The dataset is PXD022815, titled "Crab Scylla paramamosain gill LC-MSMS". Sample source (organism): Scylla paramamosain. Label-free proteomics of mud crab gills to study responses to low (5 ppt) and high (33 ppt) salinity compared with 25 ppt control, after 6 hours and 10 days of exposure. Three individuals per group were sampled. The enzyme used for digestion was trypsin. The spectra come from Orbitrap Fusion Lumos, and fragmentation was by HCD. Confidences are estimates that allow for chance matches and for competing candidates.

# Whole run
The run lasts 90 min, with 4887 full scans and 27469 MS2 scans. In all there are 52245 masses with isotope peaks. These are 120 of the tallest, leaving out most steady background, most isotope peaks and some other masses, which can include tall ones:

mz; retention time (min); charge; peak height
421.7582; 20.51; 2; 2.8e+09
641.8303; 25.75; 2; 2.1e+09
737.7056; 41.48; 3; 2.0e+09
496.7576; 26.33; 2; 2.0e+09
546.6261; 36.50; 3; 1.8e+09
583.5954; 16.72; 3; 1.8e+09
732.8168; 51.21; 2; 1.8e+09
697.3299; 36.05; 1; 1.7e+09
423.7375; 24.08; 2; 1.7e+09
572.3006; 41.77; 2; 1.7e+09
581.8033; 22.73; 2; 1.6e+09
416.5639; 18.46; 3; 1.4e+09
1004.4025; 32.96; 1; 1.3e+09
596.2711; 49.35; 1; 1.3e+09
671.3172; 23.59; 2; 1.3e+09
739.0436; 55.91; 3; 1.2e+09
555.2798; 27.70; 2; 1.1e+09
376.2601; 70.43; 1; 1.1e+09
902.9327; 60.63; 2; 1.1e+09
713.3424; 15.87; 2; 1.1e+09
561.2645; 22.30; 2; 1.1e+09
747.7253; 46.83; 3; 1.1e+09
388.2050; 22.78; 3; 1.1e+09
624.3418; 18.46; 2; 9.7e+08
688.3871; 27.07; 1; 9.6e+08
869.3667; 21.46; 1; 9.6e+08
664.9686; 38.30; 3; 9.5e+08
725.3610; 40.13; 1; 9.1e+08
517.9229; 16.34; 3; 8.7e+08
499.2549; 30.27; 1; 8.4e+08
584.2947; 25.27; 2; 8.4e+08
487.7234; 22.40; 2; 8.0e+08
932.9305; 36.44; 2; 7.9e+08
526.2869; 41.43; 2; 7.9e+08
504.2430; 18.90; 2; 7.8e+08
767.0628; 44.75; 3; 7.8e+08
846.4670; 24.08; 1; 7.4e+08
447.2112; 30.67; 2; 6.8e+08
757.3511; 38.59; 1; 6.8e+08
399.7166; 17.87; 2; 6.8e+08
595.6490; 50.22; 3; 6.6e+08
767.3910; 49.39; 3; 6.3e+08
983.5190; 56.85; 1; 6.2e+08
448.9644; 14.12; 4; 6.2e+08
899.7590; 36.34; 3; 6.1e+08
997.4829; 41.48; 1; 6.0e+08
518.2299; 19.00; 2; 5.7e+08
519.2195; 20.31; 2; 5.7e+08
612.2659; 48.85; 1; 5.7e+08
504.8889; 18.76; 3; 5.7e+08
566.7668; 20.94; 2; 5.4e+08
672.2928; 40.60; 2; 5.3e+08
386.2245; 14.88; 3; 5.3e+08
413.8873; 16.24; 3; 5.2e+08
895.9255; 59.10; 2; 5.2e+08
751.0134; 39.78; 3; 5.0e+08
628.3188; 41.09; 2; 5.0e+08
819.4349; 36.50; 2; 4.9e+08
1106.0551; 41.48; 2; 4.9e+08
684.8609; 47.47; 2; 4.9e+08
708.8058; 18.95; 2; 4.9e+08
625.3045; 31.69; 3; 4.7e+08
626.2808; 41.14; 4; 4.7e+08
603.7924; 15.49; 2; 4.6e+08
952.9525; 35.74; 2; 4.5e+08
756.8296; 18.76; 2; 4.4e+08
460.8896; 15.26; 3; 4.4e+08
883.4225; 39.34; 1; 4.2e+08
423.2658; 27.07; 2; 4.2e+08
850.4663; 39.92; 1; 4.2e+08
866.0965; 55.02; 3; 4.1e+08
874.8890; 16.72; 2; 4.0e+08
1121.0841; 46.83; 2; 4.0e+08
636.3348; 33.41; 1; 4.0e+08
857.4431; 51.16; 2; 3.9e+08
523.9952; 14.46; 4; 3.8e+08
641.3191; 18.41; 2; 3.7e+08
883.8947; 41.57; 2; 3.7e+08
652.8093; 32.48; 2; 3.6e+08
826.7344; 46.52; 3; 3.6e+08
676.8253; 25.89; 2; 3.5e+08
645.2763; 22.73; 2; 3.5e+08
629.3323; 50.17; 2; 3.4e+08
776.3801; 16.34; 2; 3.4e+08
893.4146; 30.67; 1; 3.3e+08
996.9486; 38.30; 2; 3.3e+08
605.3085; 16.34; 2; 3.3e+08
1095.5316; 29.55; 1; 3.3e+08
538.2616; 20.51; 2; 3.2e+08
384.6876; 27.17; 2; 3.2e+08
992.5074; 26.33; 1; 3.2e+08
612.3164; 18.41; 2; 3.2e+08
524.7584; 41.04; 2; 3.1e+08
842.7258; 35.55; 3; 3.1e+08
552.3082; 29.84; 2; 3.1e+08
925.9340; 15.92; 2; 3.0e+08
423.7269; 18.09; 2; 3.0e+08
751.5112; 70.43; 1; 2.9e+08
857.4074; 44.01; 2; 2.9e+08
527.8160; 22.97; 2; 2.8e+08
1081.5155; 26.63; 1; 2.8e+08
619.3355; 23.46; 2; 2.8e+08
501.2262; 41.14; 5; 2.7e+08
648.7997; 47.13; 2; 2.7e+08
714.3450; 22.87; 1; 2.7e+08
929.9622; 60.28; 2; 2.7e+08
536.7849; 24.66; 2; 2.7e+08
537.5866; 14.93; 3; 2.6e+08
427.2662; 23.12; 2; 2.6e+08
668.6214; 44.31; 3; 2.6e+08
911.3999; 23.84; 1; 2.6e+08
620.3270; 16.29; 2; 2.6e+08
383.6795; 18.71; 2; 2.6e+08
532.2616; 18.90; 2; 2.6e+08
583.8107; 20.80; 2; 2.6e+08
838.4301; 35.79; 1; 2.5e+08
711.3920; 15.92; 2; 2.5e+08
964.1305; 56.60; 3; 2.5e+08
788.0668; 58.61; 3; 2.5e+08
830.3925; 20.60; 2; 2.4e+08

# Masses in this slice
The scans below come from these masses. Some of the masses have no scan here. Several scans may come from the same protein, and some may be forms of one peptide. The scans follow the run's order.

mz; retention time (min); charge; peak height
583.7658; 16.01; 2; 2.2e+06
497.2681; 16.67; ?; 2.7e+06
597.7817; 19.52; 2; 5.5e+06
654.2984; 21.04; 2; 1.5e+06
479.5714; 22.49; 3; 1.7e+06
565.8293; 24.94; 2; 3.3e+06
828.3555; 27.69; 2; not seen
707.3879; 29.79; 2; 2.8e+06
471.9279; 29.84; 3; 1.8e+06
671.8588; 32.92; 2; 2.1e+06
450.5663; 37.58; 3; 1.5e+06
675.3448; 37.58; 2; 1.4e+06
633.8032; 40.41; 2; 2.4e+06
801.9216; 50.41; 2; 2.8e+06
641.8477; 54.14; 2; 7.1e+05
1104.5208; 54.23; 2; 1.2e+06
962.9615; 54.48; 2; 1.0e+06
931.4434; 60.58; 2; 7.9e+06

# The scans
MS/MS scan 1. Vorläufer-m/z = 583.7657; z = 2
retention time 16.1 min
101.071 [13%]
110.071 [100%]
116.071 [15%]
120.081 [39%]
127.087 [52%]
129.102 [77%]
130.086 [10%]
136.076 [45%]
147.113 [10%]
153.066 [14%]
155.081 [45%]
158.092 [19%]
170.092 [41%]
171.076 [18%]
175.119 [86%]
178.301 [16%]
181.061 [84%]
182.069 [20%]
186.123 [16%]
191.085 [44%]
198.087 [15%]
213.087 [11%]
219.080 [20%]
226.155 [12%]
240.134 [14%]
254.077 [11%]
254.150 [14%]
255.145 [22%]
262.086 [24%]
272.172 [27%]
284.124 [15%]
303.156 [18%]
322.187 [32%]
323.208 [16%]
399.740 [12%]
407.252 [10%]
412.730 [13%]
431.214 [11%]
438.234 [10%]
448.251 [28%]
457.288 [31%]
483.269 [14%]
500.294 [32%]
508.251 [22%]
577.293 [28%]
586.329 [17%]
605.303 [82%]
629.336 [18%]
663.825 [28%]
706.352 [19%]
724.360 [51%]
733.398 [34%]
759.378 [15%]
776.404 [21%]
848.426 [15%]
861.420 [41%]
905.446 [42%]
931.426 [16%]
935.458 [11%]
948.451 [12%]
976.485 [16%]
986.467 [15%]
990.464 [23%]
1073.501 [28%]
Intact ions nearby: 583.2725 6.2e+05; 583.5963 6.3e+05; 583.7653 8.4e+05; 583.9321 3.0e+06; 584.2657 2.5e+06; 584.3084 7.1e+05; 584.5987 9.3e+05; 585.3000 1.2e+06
Possible sequences:
- (+43.01)-M(+15.99)AGDFEGKPR, leaning
- M(+15.99)AGDFEGK(+43.01)PR, doubtful
Source protein: Titin-like (O3P69_009309, A0AAW0TA07)
Annotated peaks (top candidate):
m/z 175.119: y1
m/z 905.446: y8
m/z 120.081: imm. F
m/z 733.398: y6
m/z 457.288: y4
m/z 272.172: y2
m/z 262.086: b2
m/z 255.145: y2-NH3
m/z 158.092: y1-NH3
m/z 586.329: y5
m/z 976.485: y9
m/z 848.426: y7
m/z 198.087: b2-CH4SO

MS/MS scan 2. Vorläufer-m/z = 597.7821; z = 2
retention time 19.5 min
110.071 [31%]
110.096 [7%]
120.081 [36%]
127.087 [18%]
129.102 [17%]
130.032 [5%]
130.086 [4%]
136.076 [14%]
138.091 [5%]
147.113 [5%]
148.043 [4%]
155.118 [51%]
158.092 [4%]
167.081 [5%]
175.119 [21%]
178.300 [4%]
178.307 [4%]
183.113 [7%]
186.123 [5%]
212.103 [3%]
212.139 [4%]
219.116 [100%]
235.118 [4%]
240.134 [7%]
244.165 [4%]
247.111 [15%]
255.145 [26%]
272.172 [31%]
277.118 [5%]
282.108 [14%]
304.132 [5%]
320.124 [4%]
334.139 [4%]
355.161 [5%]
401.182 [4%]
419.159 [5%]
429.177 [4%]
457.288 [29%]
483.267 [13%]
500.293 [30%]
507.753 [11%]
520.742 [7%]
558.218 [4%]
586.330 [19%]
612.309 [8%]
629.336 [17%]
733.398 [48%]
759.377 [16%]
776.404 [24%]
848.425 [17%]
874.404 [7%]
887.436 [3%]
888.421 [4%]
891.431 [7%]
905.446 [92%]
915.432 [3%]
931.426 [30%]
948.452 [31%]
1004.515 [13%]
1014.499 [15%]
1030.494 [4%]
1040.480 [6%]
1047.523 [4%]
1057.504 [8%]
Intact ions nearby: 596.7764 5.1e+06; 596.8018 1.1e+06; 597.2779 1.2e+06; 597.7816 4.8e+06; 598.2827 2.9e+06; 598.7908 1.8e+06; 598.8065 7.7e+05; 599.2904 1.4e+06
Possible sequences:
- M(+15.99)VGDFEGK(+43.01)PR, fairly confident
Source protein: Titin-like (O3P69_009309, A0AAW0TA07)
Annotated peaks:
m/z 219.116: a2
m/z 120.081: imm. F
m/z 272.172: y2
m/z 948.452: y8
m/z 500.293: y4
m/z 931.426: y8-NH3
m/z 255.145: y2-NH3
m/z 776.404: y6
m/z 175.119: y1
m/z 629.336: y5
m/z 759.377: y6-NH3
m/z 247.111: b2
m/z 483.267: y4-NH3
m/z 612.309: y5-NH3
m/z 183.113: b2-CH4SO
m/z 240.134: b3-CH4SO
m/z 874.404: y7-NH3
m/z 891.431: y7
m/z 419.159: b4
m/z 304.132: b3
m/z 355.161: b4-CH4SO
m/z 277.118: internal-FE
m/z 158.092: y1-NH3
m/z 1047.523: y9
m/z 320.124: internal-GDF
m/z 1030.494: y9-NH3
m/z 334.139: internal-FEG

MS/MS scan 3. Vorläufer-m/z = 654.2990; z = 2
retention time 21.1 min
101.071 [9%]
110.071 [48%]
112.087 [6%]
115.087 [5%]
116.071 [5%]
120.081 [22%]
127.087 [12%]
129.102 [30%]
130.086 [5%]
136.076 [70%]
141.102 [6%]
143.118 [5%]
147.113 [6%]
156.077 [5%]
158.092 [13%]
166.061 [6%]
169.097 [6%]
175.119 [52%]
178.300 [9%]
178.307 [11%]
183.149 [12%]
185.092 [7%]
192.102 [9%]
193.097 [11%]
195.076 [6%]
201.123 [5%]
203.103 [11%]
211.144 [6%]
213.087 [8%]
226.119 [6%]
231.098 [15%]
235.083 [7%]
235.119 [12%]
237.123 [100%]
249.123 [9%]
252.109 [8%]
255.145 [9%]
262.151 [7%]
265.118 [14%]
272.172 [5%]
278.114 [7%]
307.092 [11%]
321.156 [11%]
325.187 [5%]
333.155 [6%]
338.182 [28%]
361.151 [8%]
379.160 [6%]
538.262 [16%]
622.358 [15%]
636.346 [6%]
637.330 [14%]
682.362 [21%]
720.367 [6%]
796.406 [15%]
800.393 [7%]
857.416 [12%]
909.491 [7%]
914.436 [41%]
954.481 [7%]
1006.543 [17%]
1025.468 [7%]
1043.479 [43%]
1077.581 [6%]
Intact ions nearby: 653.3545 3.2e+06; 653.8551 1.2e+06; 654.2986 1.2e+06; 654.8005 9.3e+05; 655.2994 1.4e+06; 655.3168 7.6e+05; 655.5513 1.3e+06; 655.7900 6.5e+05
Possible sequences:
- TYEGGYVAEYR, confident
Source protein: Epidermal cell surface receptor (O3P69_006595, A0AAW0U3A4)
Annotated peaks:
m/z 237.123: a2
m/z 136.076: imm. Y
m/z 175.119: y1
m/z 1043.479: y9
m/z 914.436: y8
m/z 338.182: y2
m/z 538.262: y4
m/z 265.118: b2
m/z 637.330: y5
m/z 158.092: y1-NH3
m/z 857.416: y7
m/z 321.156: y2-NH3
m/z 1025.468: y9-H2O
m/z 278.114: internal-GGY
m/z 800.393: y6
m/z 112.087: imm. R-NH3

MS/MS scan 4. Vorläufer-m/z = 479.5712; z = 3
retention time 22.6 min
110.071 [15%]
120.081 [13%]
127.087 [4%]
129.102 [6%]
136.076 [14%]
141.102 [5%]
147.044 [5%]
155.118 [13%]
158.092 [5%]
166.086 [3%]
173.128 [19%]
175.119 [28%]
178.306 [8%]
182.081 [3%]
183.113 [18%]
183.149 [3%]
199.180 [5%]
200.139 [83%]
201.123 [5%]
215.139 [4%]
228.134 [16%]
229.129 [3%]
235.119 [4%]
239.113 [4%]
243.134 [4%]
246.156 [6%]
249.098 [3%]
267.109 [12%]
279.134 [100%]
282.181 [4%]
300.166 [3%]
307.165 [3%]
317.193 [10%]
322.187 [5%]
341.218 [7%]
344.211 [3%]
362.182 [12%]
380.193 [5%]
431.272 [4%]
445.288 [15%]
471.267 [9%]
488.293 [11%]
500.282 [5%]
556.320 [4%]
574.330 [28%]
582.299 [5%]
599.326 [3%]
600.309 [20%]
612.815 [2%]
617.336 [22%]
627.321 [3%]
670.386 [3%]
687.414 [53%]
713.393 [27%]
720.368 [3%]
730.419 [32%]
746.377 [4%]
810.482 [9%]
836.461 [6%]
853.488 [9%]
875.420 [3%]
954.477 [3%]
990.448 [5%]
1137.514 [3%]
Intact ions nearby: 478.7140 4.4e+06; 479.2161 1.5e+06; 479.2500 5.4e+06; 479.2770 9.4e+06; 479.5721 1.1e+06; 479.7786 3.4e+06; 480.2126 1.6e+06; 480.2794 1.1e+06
Possible sequences:
- VSIFDEAEDKQR, leaning
- VSIFDEEADKQR, doubtful
Source protein: Epidermal cell surface receptor (O3P69_006595, A0AAW0U3A4), if the peptide is right
Annotated peaks (top candidate):
m/z 175.119: y1
m/z 120.081: imm. F
m/z 158.092: y1-NH3
m/z 990.448: y8
m/z 282.181: b3-H2O
m/z 746.377: y6
m/z 431.272: y3
m/z 1137.514: y9
m/z 875.420: y7

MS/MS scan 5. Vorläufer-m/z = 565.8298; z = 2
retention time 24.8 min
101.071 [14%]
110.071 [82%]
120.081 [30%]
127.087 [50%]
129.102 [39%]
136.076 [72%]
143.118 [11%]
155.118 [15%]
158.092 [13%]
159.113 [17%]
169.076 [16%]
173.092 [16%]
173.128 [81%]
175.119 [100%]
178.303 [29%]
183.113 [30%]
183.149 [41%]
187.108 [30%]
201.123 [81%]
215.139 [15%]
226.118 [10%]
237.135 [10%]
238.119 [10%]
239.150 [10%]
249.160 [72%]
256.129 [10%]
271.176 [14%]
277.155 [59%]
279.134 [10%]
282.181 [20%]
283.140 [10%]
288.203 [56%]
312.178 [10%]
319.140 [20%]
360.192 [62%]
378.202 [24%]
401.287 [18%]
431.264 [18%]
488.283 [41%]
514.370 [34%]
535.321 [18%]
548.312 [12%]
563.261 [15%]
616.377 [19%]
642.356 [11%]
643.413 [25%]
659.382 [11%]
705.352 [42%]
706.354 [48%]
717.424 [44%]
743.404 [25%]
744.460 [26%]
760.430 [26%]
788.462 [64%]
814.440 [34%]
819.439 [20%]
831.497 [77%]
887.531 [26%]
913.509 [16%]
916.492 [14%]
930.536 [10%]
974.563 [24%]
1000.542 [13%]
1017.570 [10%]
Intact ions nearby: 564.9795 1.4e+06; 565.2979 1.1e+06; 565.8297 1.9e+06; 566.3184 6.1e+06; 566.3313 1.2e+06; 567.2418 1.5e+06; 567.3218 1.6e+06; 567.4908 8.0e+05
Possible sequences:
- LSVATK(+43.01)AELR, fairly confident
Source protein: Protein phosphatase PP2A regulatory subunit A (O3P69_008231, A0AAW0T180)
Annotated peaks:
m/z 175.119: y1
m/z 173.128: a2
m/z 201.123: b2
m/z 288.203: y2
m/z 488.283: y4
m/z 814.440: y7-NH3
m/z 183.113: b2-H2O
m/z 760.430: y6
m/z 743.404: y6-NH3
m/z 282.181: b3-H2O
m/z 913.509: y8-NH3
m/z 271.176: y2-NH3
m/z 158.092: y1-NH3
m/z 1000.542: y9-NH3
m/z 642.356: y5-NH3
m/z 659.382: y5
m/z 1017.570: y9
m/z 930.536: y8

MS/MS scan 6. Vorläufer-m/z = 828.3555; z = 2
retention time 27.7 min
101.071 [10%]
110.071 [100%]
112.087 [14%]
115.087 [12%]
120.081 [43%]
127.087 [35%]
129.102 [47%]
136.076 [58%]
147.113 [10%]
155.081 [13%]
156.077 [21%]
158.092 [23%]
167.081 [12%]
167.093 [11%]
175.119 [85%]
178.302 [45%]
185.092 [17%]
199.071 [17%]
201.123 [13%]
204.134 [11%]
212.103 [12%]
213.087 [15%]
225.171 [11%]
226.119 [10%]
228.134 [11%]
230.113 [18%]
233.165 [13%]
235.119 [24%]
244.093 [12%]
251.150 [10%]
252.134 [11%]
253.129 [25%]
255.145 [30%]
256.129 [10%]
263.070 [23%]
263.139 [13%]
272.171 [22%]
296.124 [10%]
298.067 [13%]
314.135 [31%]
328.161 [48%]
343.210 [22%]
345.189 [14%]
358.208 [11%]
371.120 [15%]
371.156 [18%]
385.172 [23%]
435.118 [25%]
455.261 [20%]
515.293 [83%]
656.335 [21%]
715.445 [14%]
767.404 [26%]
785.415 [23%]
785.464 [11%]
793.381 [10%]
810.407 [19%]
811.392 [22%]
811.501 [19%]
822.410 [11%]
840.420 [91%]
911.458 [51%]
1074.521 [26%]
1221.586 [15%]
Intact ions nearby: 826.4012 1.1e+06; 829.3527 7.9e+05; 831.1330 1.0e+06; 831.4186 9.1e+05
Possible sequences:
- M(+15.99)DGDFYAPSPSEAPR, confident
Source protein: a variant or close relative of Titin-like (O3P69_009309, A0AAW0TA07)
Annotated peaks:
m/z 840.420: y8
m/z 175.119: y1
m/z 136.076: imm. Y
m/z 911.458: y9
m/z 120.081: imm. F
m/z 314.135: internal-PSE
m/z 255.145: y2-NH3
m/z 1074.521: y10
m/z 435.118: b4
m/z 158.092: y1-NH3
m/z 385.172: internal-PSEA
m/z 263.070: b2
m/z 343.210: y3
m/z 272.171: y2
m/z 656.335: y6
m/z 199.071: b2-CH4SO
m/z 1221.586: y11
m/z 371.120: b4-CH4SO
m/z 112.087: imm. R-NH3
m/z 822.410: y8-H2O
m/z 256.129: internal-APS
m/z 296.124: internal-PSE-H2O

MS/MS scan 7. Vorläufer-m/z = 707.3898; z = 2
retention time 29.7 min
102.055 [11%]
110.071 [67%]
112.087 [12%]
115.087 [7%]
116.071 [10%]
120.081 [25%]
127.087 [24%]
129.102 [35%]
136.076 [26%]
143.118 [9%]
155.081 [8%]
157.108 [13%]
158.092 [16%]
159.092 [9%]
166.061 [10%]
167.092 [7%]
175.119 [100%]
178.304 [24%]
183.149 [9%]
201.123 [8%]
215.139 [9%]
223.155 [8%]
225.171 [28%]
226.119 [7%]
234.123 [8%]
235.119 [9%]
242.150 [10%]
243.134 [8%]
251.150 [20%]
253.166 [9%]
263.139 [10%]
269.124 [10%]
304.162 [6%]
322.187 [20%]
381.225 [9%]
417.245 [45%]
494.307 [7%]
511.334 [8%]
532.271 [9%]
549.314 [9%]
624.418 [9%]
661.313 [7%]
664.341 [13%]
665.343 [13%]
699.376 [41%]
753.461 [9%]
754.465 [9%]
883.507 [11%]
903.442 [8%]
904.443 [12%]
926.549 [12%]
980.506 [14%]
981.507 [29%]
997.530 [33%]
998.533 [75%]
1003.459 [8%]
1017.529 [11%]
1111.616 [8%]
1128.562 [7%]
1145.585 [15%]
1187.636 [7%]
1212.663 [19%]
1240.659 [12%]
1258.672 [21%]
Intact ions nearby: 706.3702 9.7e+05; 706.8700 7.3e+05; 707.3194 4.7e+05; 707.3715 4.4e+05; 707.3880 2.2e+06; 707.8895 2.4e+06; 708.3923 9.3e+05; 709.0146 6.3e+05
Possible sequences:
- RIQLLEEDLER, confident
Source protein: Tropomyosin (A0A6C0N3G5)
Annotated peaks:
m/z 175.119: y1
m/z 417.245: y3
m/z 997.530: b8
m/z 158.092: y1-NH3
m/z 980.506: b8-NH3
m/z 157.108: y1-H2O
m/z 112.087: imm. R-NH3
m/z 102.055: imm. E
m/z 624.418: b5
m/z 381.225: b3-NH3
m/z 753.461: b6
m/z 532.271: y4
m/z 253.166: b2-NH3
m/z 903.442: y7
m/z 511.334: b4
m/z 661.313: y5
m/z 494.307: b4-NH3
m/z 304.162: y2

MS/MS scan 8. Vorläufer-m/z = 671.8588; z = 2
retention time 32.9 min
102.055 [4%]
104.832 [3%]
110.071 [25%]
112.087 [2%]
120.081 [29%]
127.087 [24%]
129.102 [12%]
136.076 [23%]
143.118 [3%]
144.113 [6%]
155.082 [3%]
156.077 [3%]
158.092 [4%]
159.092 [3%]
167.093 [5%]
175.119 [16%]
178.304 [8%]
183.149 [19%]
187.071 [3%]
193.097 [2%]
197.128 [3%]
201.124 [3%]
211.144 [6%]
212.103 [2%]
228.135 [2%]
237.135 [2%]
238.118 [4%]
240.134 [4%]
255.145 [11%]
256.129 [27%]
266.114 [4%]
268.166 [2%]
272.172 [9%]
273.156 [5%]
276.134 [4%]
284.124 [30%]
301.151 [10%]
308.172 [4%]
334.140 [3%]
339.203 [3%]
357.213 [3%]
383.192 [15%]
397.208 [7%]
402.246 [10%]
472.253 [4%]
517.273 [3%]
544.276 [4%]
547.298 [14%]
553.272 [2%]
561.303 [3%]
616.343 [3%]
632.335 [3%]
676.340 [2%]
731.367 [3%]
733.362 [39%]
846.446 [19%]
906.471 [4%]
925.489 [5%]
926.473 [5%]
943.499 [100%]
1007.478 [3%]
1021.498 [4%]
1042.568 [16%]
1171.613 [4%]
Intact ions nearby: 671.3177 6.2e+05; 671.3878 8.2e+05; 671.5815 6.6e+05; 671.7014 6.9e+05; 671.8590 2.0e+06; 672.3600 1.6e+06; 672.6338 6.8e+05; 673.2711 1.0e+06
Possible sequences:
- K(+43.01)EVPIGEFQPR, leaning
- (+43.01)-KEVPIGEFQPR, doubtful
Source protein: Epidermal cell surface receptor (O3P69_006595, A0AAW0U3A4)
Annotated peaks (top candidate):
m/z 733.362: y6
m/z 284.124: b2-NH3
m/z 120.081: imm. F
m/z 183.149: internal-PI-CO
m/z 846.446: y7
m/z 175.119: y1
m/z 1042.568: y9
m/z 383.192: b3-NH3
m/z 547.298: y4
m/z 255.145: y2-NH3
m/z 301.151: b2
m/z 272.172: y2
m/z 397.208: internal-PIGE
m/z 144.113: a1
m/z 211.144: internal-PI
m/z 273.156: a2
m/z 1171.613: y10
m/z 102.055: imm. E
m/z 544.276: internal-PIGEF
m/z 276.134: internal-FQ
m/z 158.092: y1-NH3
m/z 187.071: internal-GE
m/z 197.128: internal-VP
m/z 334.140: internal-GEF
m/z 112.087: imm. R-NH3
m/z 268.166: internal-PIG
m/z 676.340: y5

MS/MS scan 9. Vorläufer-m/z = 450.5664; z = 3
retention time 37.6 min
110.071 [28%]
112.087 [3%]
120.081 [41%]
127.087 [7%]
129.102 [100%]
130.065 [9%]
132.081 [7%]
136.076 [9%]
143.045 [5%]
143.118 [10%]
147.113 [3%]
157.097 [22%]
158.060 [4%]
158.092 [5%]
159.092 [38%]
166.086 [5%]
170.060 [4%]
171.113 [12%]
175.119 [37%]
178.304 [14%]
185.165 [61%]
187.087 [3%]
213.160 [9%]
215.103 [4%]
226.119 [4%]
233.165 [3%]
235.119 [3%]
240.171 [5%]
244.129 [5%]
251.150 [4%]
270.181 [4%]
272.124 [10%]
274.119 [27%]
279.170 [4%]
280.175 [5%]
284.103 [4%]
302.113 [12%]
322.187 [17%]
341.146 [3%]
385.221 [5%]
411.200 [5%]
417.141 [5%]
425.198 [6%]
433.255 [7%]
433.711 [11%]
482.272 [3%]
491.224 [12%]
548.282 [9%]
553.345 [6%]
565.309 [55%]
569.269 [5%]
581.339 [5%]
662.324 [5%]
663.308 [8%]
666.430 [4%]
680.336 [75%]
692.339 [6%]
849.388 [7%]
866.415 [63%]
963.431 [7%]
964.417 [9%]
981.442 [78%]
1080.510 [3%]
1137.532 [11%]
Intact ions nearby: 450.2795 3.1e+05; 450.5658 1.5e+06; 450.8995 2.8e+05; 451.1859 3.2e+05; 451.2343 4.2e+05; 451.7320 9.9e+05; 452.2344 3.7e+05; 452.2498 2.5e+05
Possible sequences:
- VLGVDWDDKFR, confident
Source protein: AAA+ ATPase domain-containing protein (O3P69_001483, A0AAW0UXR1)
Annotated peaks:
m/z 129.102: internal-GV-CO
m/z 981.442: y7
m/z 680.336: y5
m/z 866.415: y6
m/z 185.165: a2
m/z 565.309: y4
m/z 120.081: imm. F
m/z 159.092: imm. W
m/z 175.119: y1
m/z 274.119: internal-DW-CO
m/z 157.097: internal-GV
m/z 322.187: y2
m/z 491.224: y7²⁺
m/z 171.113: internal-LG
m/z 302.113: internal-DW
m/z 433.711: y6²⁺
m/z 1137.532: y9
m/z 272.124: internal-GVD
m/z 143.118: internal-LG-CO
m/z 964.417: y7-NH3
m/z 213.160: b2
m/z 548.282: y4-NH3
m/z 663.308: y5-NH3
m/z 433.255: y3-NH3
m/z 849.388: y6-NH3
m/z 963.431: y7-H2O
m/z 425.198: y6-NH3²⁺
m/z 158.092: y1-NH3
m/z 662.324: y5-H2O
m/z 417.141: internal-DWD
m/z 569.269: y9²⁺
m/z 244.129: internal-DK
m/z 215.103: internal-VD
m/z 270.181: b3
m/z 112.087: imm. R-NH3
m/z 1080.510: y8

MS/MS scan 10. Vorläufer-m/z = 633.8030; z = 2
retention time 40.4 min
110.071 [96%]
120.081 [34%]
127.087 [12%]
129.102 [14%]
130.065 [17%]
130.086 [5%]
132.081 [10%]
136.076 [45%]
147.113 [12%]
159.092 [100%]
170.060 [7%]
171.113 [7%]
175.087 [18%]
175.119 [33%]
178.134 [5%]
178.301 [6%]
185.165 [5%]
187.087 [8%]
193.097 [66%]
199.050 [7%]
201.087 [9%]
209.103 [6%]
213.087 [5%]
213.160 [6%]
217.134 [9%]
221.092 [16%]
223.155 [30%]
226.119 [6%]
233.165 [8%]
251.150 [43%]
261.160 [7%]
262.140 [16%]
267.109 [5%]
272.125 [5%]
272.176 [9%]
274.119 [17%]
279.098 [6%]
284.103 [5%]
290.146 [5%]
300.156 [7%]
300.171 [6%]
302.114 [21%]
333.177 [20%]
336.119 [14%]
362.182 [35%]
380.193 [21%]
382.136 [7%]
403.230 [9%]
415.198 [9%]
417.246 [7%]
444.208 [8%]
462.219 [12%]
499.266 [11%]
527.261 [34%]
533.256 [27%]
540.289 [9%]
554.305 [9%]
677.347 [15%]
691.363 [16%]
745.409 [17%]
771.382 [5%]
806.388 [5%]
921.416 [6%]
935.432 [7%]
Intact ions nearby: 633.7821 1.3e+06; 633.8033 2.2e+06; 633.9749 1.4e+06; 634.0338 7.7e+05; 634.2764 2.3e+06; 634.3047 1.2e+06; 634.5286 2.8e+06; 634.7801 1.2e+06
Possible sequences:
- GYDWIVAEADK, confident
Source protein: Serine proteinase-like protein (O3P69_010878, D6N3A2)
Annotated peaks:
m/z 159.092: imm. W
m/z 193.097: a2
m/z 136.076: imm. Y
m/z 533.256: y5
m/z 333.177: y3
m/z 745.409: y7
m/z 262.140: y2
m/z 221.092: b2
m/z 129.102: y1-H2O
m/z 336.119: b3
m/z 147.113: y1
m/z 462.219: y4
m/z 415.198: internal-DWI
m/z 444.208: y4-H2O
m/z 300.156: internal-VAE
m/z 272.125: internal-AEA
m/z 130.086: y1-NH3

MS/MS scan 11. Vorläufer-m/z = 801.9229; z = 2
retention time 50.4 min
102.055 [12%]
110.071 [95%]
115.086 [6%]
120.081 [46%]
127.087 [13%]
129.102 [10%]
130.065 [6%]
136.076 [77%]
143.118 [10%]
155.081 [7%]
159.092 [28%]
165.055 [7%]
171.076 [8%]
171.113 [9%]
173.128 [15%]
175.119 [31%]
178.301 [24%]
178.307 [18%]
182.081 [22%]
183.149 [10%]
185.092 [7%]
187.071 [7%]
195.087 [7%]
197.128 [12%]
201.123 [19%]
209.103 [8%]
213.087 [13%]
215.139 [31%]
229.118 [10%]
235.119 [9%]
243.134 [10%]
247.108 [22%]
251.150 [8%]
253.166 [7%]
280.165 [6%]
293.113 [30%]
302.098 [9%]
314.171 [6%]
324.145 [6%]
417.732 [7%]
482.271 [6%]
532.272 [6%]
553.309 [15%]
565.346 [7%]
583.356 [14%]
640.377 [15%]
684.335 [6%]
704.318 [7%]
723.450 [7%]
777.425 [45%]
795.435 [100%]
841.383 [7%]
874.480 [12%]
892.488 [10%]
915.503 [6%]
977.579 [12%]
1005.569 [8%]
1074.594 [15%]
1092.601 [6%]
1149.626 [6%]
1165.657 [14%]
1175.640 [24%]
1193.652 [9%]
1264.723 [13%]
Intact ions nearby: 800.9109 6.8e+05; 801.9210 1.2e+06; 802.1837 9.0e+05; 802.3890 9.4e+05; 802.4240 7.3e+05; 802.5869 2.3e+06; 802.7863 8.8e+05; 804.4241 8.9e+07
Possible sequences:
- EIALRPDPLSTVEY, confident
Source protein: AAA+ ATPase domain-containing protein (O3P69_001483, A0AAW0UXR1)
Annotated peaks:
m/z 795.435: b7
m/z 136.076: imm. Y
m/z 777.425: b7-H2O
m/z 215.139: a2
m/z 293.113: y2-H2O
m/z 1175.640: b11-H2O
m/z 182.081: y1
m/z 201.123: internal-LS
m/z 1074.594: b10-H2O
m/z 173.128: internal-LS-CO
m/z 1165.657: a11
m/z 583.356: b5
m/z 213.087: internal-PD
m/z 977.579: a9
m/z 102.055: a1
m/z 874.480: b8-H2O
m/z 229.118: internal-VE
m/z 243.134: b2
m/z 892.488: b8
m/z 1193.652: b11
m/z 1005.569: b9
m/z 185.092: internal-PD-CO
m/z 565.346: b5-H2O
m/z 1092.601: b10
m/z 482.271: internal-LRPD
m/z 314.171: b3

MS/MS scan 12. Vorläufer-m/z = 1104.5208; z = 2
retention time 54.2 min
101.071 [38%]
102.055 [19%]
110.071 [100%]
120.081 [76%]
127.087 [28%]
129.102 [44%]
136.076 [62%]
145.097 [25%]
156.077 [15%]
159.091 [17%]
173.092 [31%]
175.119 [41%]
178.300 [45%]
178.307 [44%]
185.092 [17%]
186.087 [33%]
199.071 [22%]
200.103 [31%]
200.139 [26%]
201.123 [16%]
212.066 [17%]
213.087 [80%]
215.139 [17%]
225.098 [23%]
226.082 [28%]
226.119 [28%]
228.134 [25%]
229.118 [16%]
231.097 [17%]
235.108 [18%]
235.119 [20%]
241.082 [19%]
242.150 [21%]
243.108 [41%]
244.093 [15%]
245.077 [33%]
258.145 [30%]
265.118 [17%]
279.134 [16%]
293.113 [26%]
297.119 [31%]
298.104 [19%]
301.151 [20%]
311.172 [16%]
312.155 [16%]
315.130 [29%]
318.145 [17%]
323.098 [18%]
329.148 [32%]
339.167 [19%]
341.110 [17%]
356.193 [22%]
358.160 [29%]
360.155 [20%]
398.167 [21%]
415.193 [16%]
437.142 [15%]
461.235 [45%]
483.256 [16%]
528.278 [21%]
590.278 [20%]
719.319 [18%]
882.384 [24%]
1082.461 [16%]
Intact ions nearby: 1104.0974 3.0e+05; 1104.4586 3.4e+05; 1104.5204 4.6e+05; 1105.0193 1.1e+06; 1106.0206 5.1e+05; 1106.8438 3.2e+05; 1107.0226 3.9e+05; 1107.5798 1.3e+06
Possible sequences:
- TAQNLIDEIQAEYEEGQEK, confident
Source protein: AAA+ ATPase domain-containing protein (O3P69_001483, A0AAW0UXR1)
Annotated peaks:
m/z 136.076: imm. Y
m/z 461.235: y4
m/z 129.102: y1-H2O
m/z 101.071: imm. Q
m/z 173.092: b2
m/z 258.145: y2-H2O
m/z 145.097: a2
m/z 882.384: y7
m/z 398.167: b4-NH3
m/z 528.278: b5
m/z 590.278: y5
m/z 301.151: b3
m/z 102.055: imm. E
m/z 719.319: y6
m/z 415.193: b4
m/z 1082.461: y9

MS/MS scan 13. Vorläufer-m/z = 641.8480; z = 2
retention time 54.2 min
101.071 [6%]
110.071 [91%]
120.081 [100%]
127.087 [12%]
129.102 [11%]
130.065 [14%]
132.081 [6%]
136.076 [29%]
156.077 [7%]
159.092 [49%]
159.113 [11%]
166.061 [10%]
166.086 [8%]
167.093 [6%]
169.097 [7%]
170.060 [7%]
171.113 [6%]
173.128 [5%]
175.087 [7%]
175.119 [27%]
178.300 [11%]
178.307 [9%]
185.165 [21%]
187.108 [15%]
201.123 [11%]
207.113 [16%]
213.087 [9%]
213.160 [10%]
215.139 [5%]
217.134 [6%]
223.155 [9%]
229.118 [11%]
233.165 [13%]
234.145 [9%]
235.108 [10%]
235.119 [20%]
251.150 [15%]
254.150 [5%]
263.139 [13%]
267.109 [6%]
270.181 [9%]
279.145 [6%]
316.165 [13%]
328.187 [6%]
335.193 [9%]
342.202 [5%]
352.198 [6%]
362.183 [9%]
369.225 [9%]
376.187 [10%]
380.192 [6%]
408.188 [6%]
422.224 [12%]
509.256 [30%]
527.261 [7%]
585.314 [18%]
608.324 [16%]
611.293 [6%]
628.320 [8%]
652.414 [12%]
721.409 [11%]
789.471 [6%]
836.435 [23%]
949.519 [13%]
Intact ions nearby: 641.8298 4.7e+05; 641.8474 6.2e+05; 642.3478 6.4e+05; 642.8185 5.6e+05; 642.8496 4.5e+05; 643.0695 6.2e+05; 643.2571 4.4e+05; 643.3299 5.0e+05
Possible sequences:
- VSFLDLVSSTSK, confident
Source protein: Epidermal cell surface receptor (O3P69_006595, A0AAW0U3A4)
Annotated peaks:
m/z 120.081: imm. F
m/z 509.256: y5
m/z 836.435: y8
m/z 608.324: y6
m/z 187.108: b2
m/z 949.519: y9
m/z 316.165: b3-H2O
m/z 422.224: y4
m/z 129.102: y1-H2O
m/z 721.409: y7
m/z 159.113: a2
m/z 376.187: internal-FLD
m/z 335.193: y3
m/z 234.145: y2
m/z 169.097: b2-H2O
m/z 328.187: internal-DLV
m/z 342.202: internal-LDL

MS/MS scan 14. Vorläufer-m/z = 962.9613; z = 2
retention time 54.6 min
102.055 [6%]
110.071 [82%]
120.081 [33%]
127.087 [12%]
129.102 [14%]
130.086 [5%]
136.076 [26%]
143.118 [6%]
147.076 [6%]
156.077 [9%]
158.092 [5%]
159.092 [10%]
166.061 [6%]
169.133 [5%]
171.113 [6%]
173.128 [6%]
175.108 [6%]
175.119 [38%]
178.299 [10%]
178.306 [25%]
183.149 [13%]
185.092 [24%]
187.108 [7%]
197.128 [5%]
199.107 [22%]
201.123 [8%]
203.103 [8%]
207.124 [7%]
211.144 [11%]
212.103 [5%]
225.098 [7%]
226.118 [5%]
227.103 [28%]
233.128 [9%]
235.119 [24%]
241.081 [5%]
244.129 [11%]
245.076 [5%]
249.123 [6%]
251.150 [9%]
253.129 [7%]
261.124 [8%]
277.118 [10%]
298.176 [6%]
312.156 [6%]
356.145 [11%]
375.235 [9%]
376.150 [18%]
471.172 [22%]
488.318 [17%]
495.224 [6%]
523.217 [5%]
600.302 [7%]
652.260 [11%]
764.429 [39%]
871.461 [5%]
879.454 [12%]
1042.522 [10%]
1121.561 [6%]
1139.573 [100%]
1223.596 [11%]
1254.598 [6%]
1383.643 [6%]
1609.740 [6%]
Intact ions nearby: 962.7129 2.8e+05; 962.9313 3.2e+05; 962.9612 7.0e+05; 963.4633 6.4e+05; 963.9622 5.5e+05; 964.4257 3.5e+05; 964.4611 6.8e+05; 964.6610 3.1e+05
Possible sequences:
- TTLPEEDPYDFEISIR, confident
Source protein: Epidermal cell surface receptor (O3P69_006595, A0AAW0U3A4)
Annotated peaks:
m/z 1139.573: y9
m/z 764.429: y6
m/z 175.119: y1
m/z 120.081: imm. F
m/z 227.103: internal-PE
m/z 136.076: imm. Y
m/z 185.092: b2-H2O
m/z 471.172: internal-PEED
m/z 199.107: internal-PE-CO
m/z 376.150: internal-DPY
m/z 488.318: y4
m/z 183.149: internal-LP-CO
m/z 879.454: y7
m/z 211.144: internal-LP
m/z 356.145: internal-PEE
m/z 652.260: internal-PYDFE
m/z 1042.522: y8
m/z 277.118: internal-FE
m/z 375.235: y3
m/z 233.128: internal-PY-CO
m/z 201.123: internal-IS
m/z 203.103: b2
m/z 261.124: internal-PY
m/z 175.108: a2
m/z 1121.561: y9-H2O
m/z 102.055: imm. E
m/z 249.123: internal-FE-CO
m/z 1609.740: y13
m/z 1254.598: y10
m/z 1383.643: y11
m/z 298.176: b3-H2O
m/z 173.128: internal-IS-CO
m/z 158.092: y1-NH3
m/z 245.076: internal-ED
m/z 523.217: internal-PYDF

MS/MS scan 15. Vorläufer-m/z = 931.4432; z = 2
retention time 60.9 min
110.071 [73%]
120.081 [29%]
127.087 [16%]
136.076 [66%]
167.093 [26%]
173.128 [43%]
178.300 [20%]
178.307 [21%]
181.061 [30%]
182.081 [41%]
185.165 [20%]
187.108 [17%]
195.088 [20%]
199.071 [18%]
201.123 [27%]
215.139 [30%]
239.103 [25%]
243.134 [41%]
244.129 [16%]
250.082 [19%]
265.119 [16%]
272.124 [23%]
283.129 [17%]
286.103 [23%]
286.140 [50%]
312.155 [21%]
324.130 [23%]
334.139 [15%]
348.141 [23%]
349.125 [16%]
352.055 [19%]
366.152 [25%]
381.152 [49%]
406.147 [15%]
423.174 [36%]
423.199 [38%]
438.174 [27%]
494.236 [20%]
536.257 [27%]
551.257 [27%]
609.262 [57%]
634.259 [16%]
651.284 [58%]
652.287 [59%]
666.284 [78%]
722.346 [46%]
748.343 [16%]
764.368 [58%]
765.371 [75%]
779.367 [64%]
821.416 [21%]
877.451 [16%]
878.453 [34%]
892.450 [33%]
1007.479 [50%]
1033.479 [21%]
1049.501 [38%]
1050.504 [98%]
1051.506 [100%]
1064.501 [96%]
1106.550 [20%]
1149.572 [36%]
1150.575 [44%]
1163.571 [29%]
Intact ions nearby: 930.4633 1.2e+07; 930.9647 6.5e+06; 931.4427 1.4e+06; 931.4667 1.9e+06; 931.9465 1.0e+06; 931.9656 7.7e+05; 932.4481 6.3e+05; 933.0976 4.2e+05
Possible sequences: no confident match

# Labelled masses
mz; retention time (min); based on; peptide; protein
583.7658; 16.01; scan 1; (+43.01)-M(+15.99)AGDFEGKPR (site uncertain); Titin-like (A0AAW0TA07)
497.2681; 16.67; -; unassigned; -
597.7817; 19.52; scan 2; M(+15.99)VGDFEGK(+43.01)PR; Titin-like (A0AAW0TA07)
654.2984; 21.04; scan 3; TYEGGYVAEYR; Epidermal cell surface receptor (A0AAW0U3A4)
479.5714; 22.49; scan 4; VSIFDEAEDKQR (uncertain); Epidermal cell surface receptor (A0AAW0U3A4), if the peptide is right
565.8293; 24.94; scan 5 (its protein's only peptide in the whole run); LSVATK(+43.01)AELR; Protein phosphatase PP2A regulatory subunit A (A0AAW0T180) (rests on one peptide)
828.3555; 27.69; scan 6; M(+15.99)DGDFYAPSPSEAPR; a variant or close relative of Titin-like (A0AAW0TA07)
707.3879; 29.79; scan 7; RIQLLEEDLER; Tropomyosin (A0A6C0N3G5)
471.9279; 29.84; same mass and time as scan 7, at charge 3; RIQLLEEDLER; Tropomyosin (A0A6C0N3G5)
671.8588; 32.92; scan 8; K(+43.01)EVPIGEFQPR (site uncertain); Epidermal cell surface receptor (A0AAW0U3A4)
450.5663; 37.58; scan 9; VLGVDWDDKFR; AAA+ ATPase domain-containing protein (A0AAW0UXR1)
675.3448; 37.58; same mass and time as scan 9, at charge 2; VLGVDWDDKFR; AAA+ ATPase domain-containing protein (A0AAW0UXR1)
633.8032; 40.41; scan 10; GYDWIVAEADK; Serine proteinase-like protein (D6N3A2)
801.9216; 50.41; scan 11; EIALRPDPLSTVEY; AAA+ ATPase domain-containing protein (A0AAW0UXR1)
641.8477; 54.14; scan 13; VSFLDLVSSTSK; Epidermal cell surface receptor (A0AAW0U3A4)
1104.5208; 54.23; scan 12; TAQNLIDEIQAEYEEGQEK; AAA+ ATPase domain-containing protein (A0AAW0UXR1)
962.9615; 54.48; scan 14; TTLPEEDPYDFEISIR; Epidermal cell surface receptor (A0AAW0U3A4)
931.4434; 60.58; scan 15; unassigned; -

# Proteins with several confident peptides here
- Scans 1, 2 and 6: 3 peptides of Titin-like (O3P69_009309, A0AAW0TA07) or of its close relatives.
- Scans 3, 8, 13 and 14: 4 peptides of Epidermal cell surface receptor (O3P69_006595, A0AAW0U3A4). These scans cover residues 305-315, 331-341, 1260-1271 and 1660-1675 of its 1756 residues. Scan 4 may belong here too.
- Scans 9, 11 and 12: 3 peptides of AAA+ ATPase domain-containing protein (O3P69_001483, A0AAW0UXR1). These scans cover residues 527-540, 661-671 and 860-878 of its 1266 residues.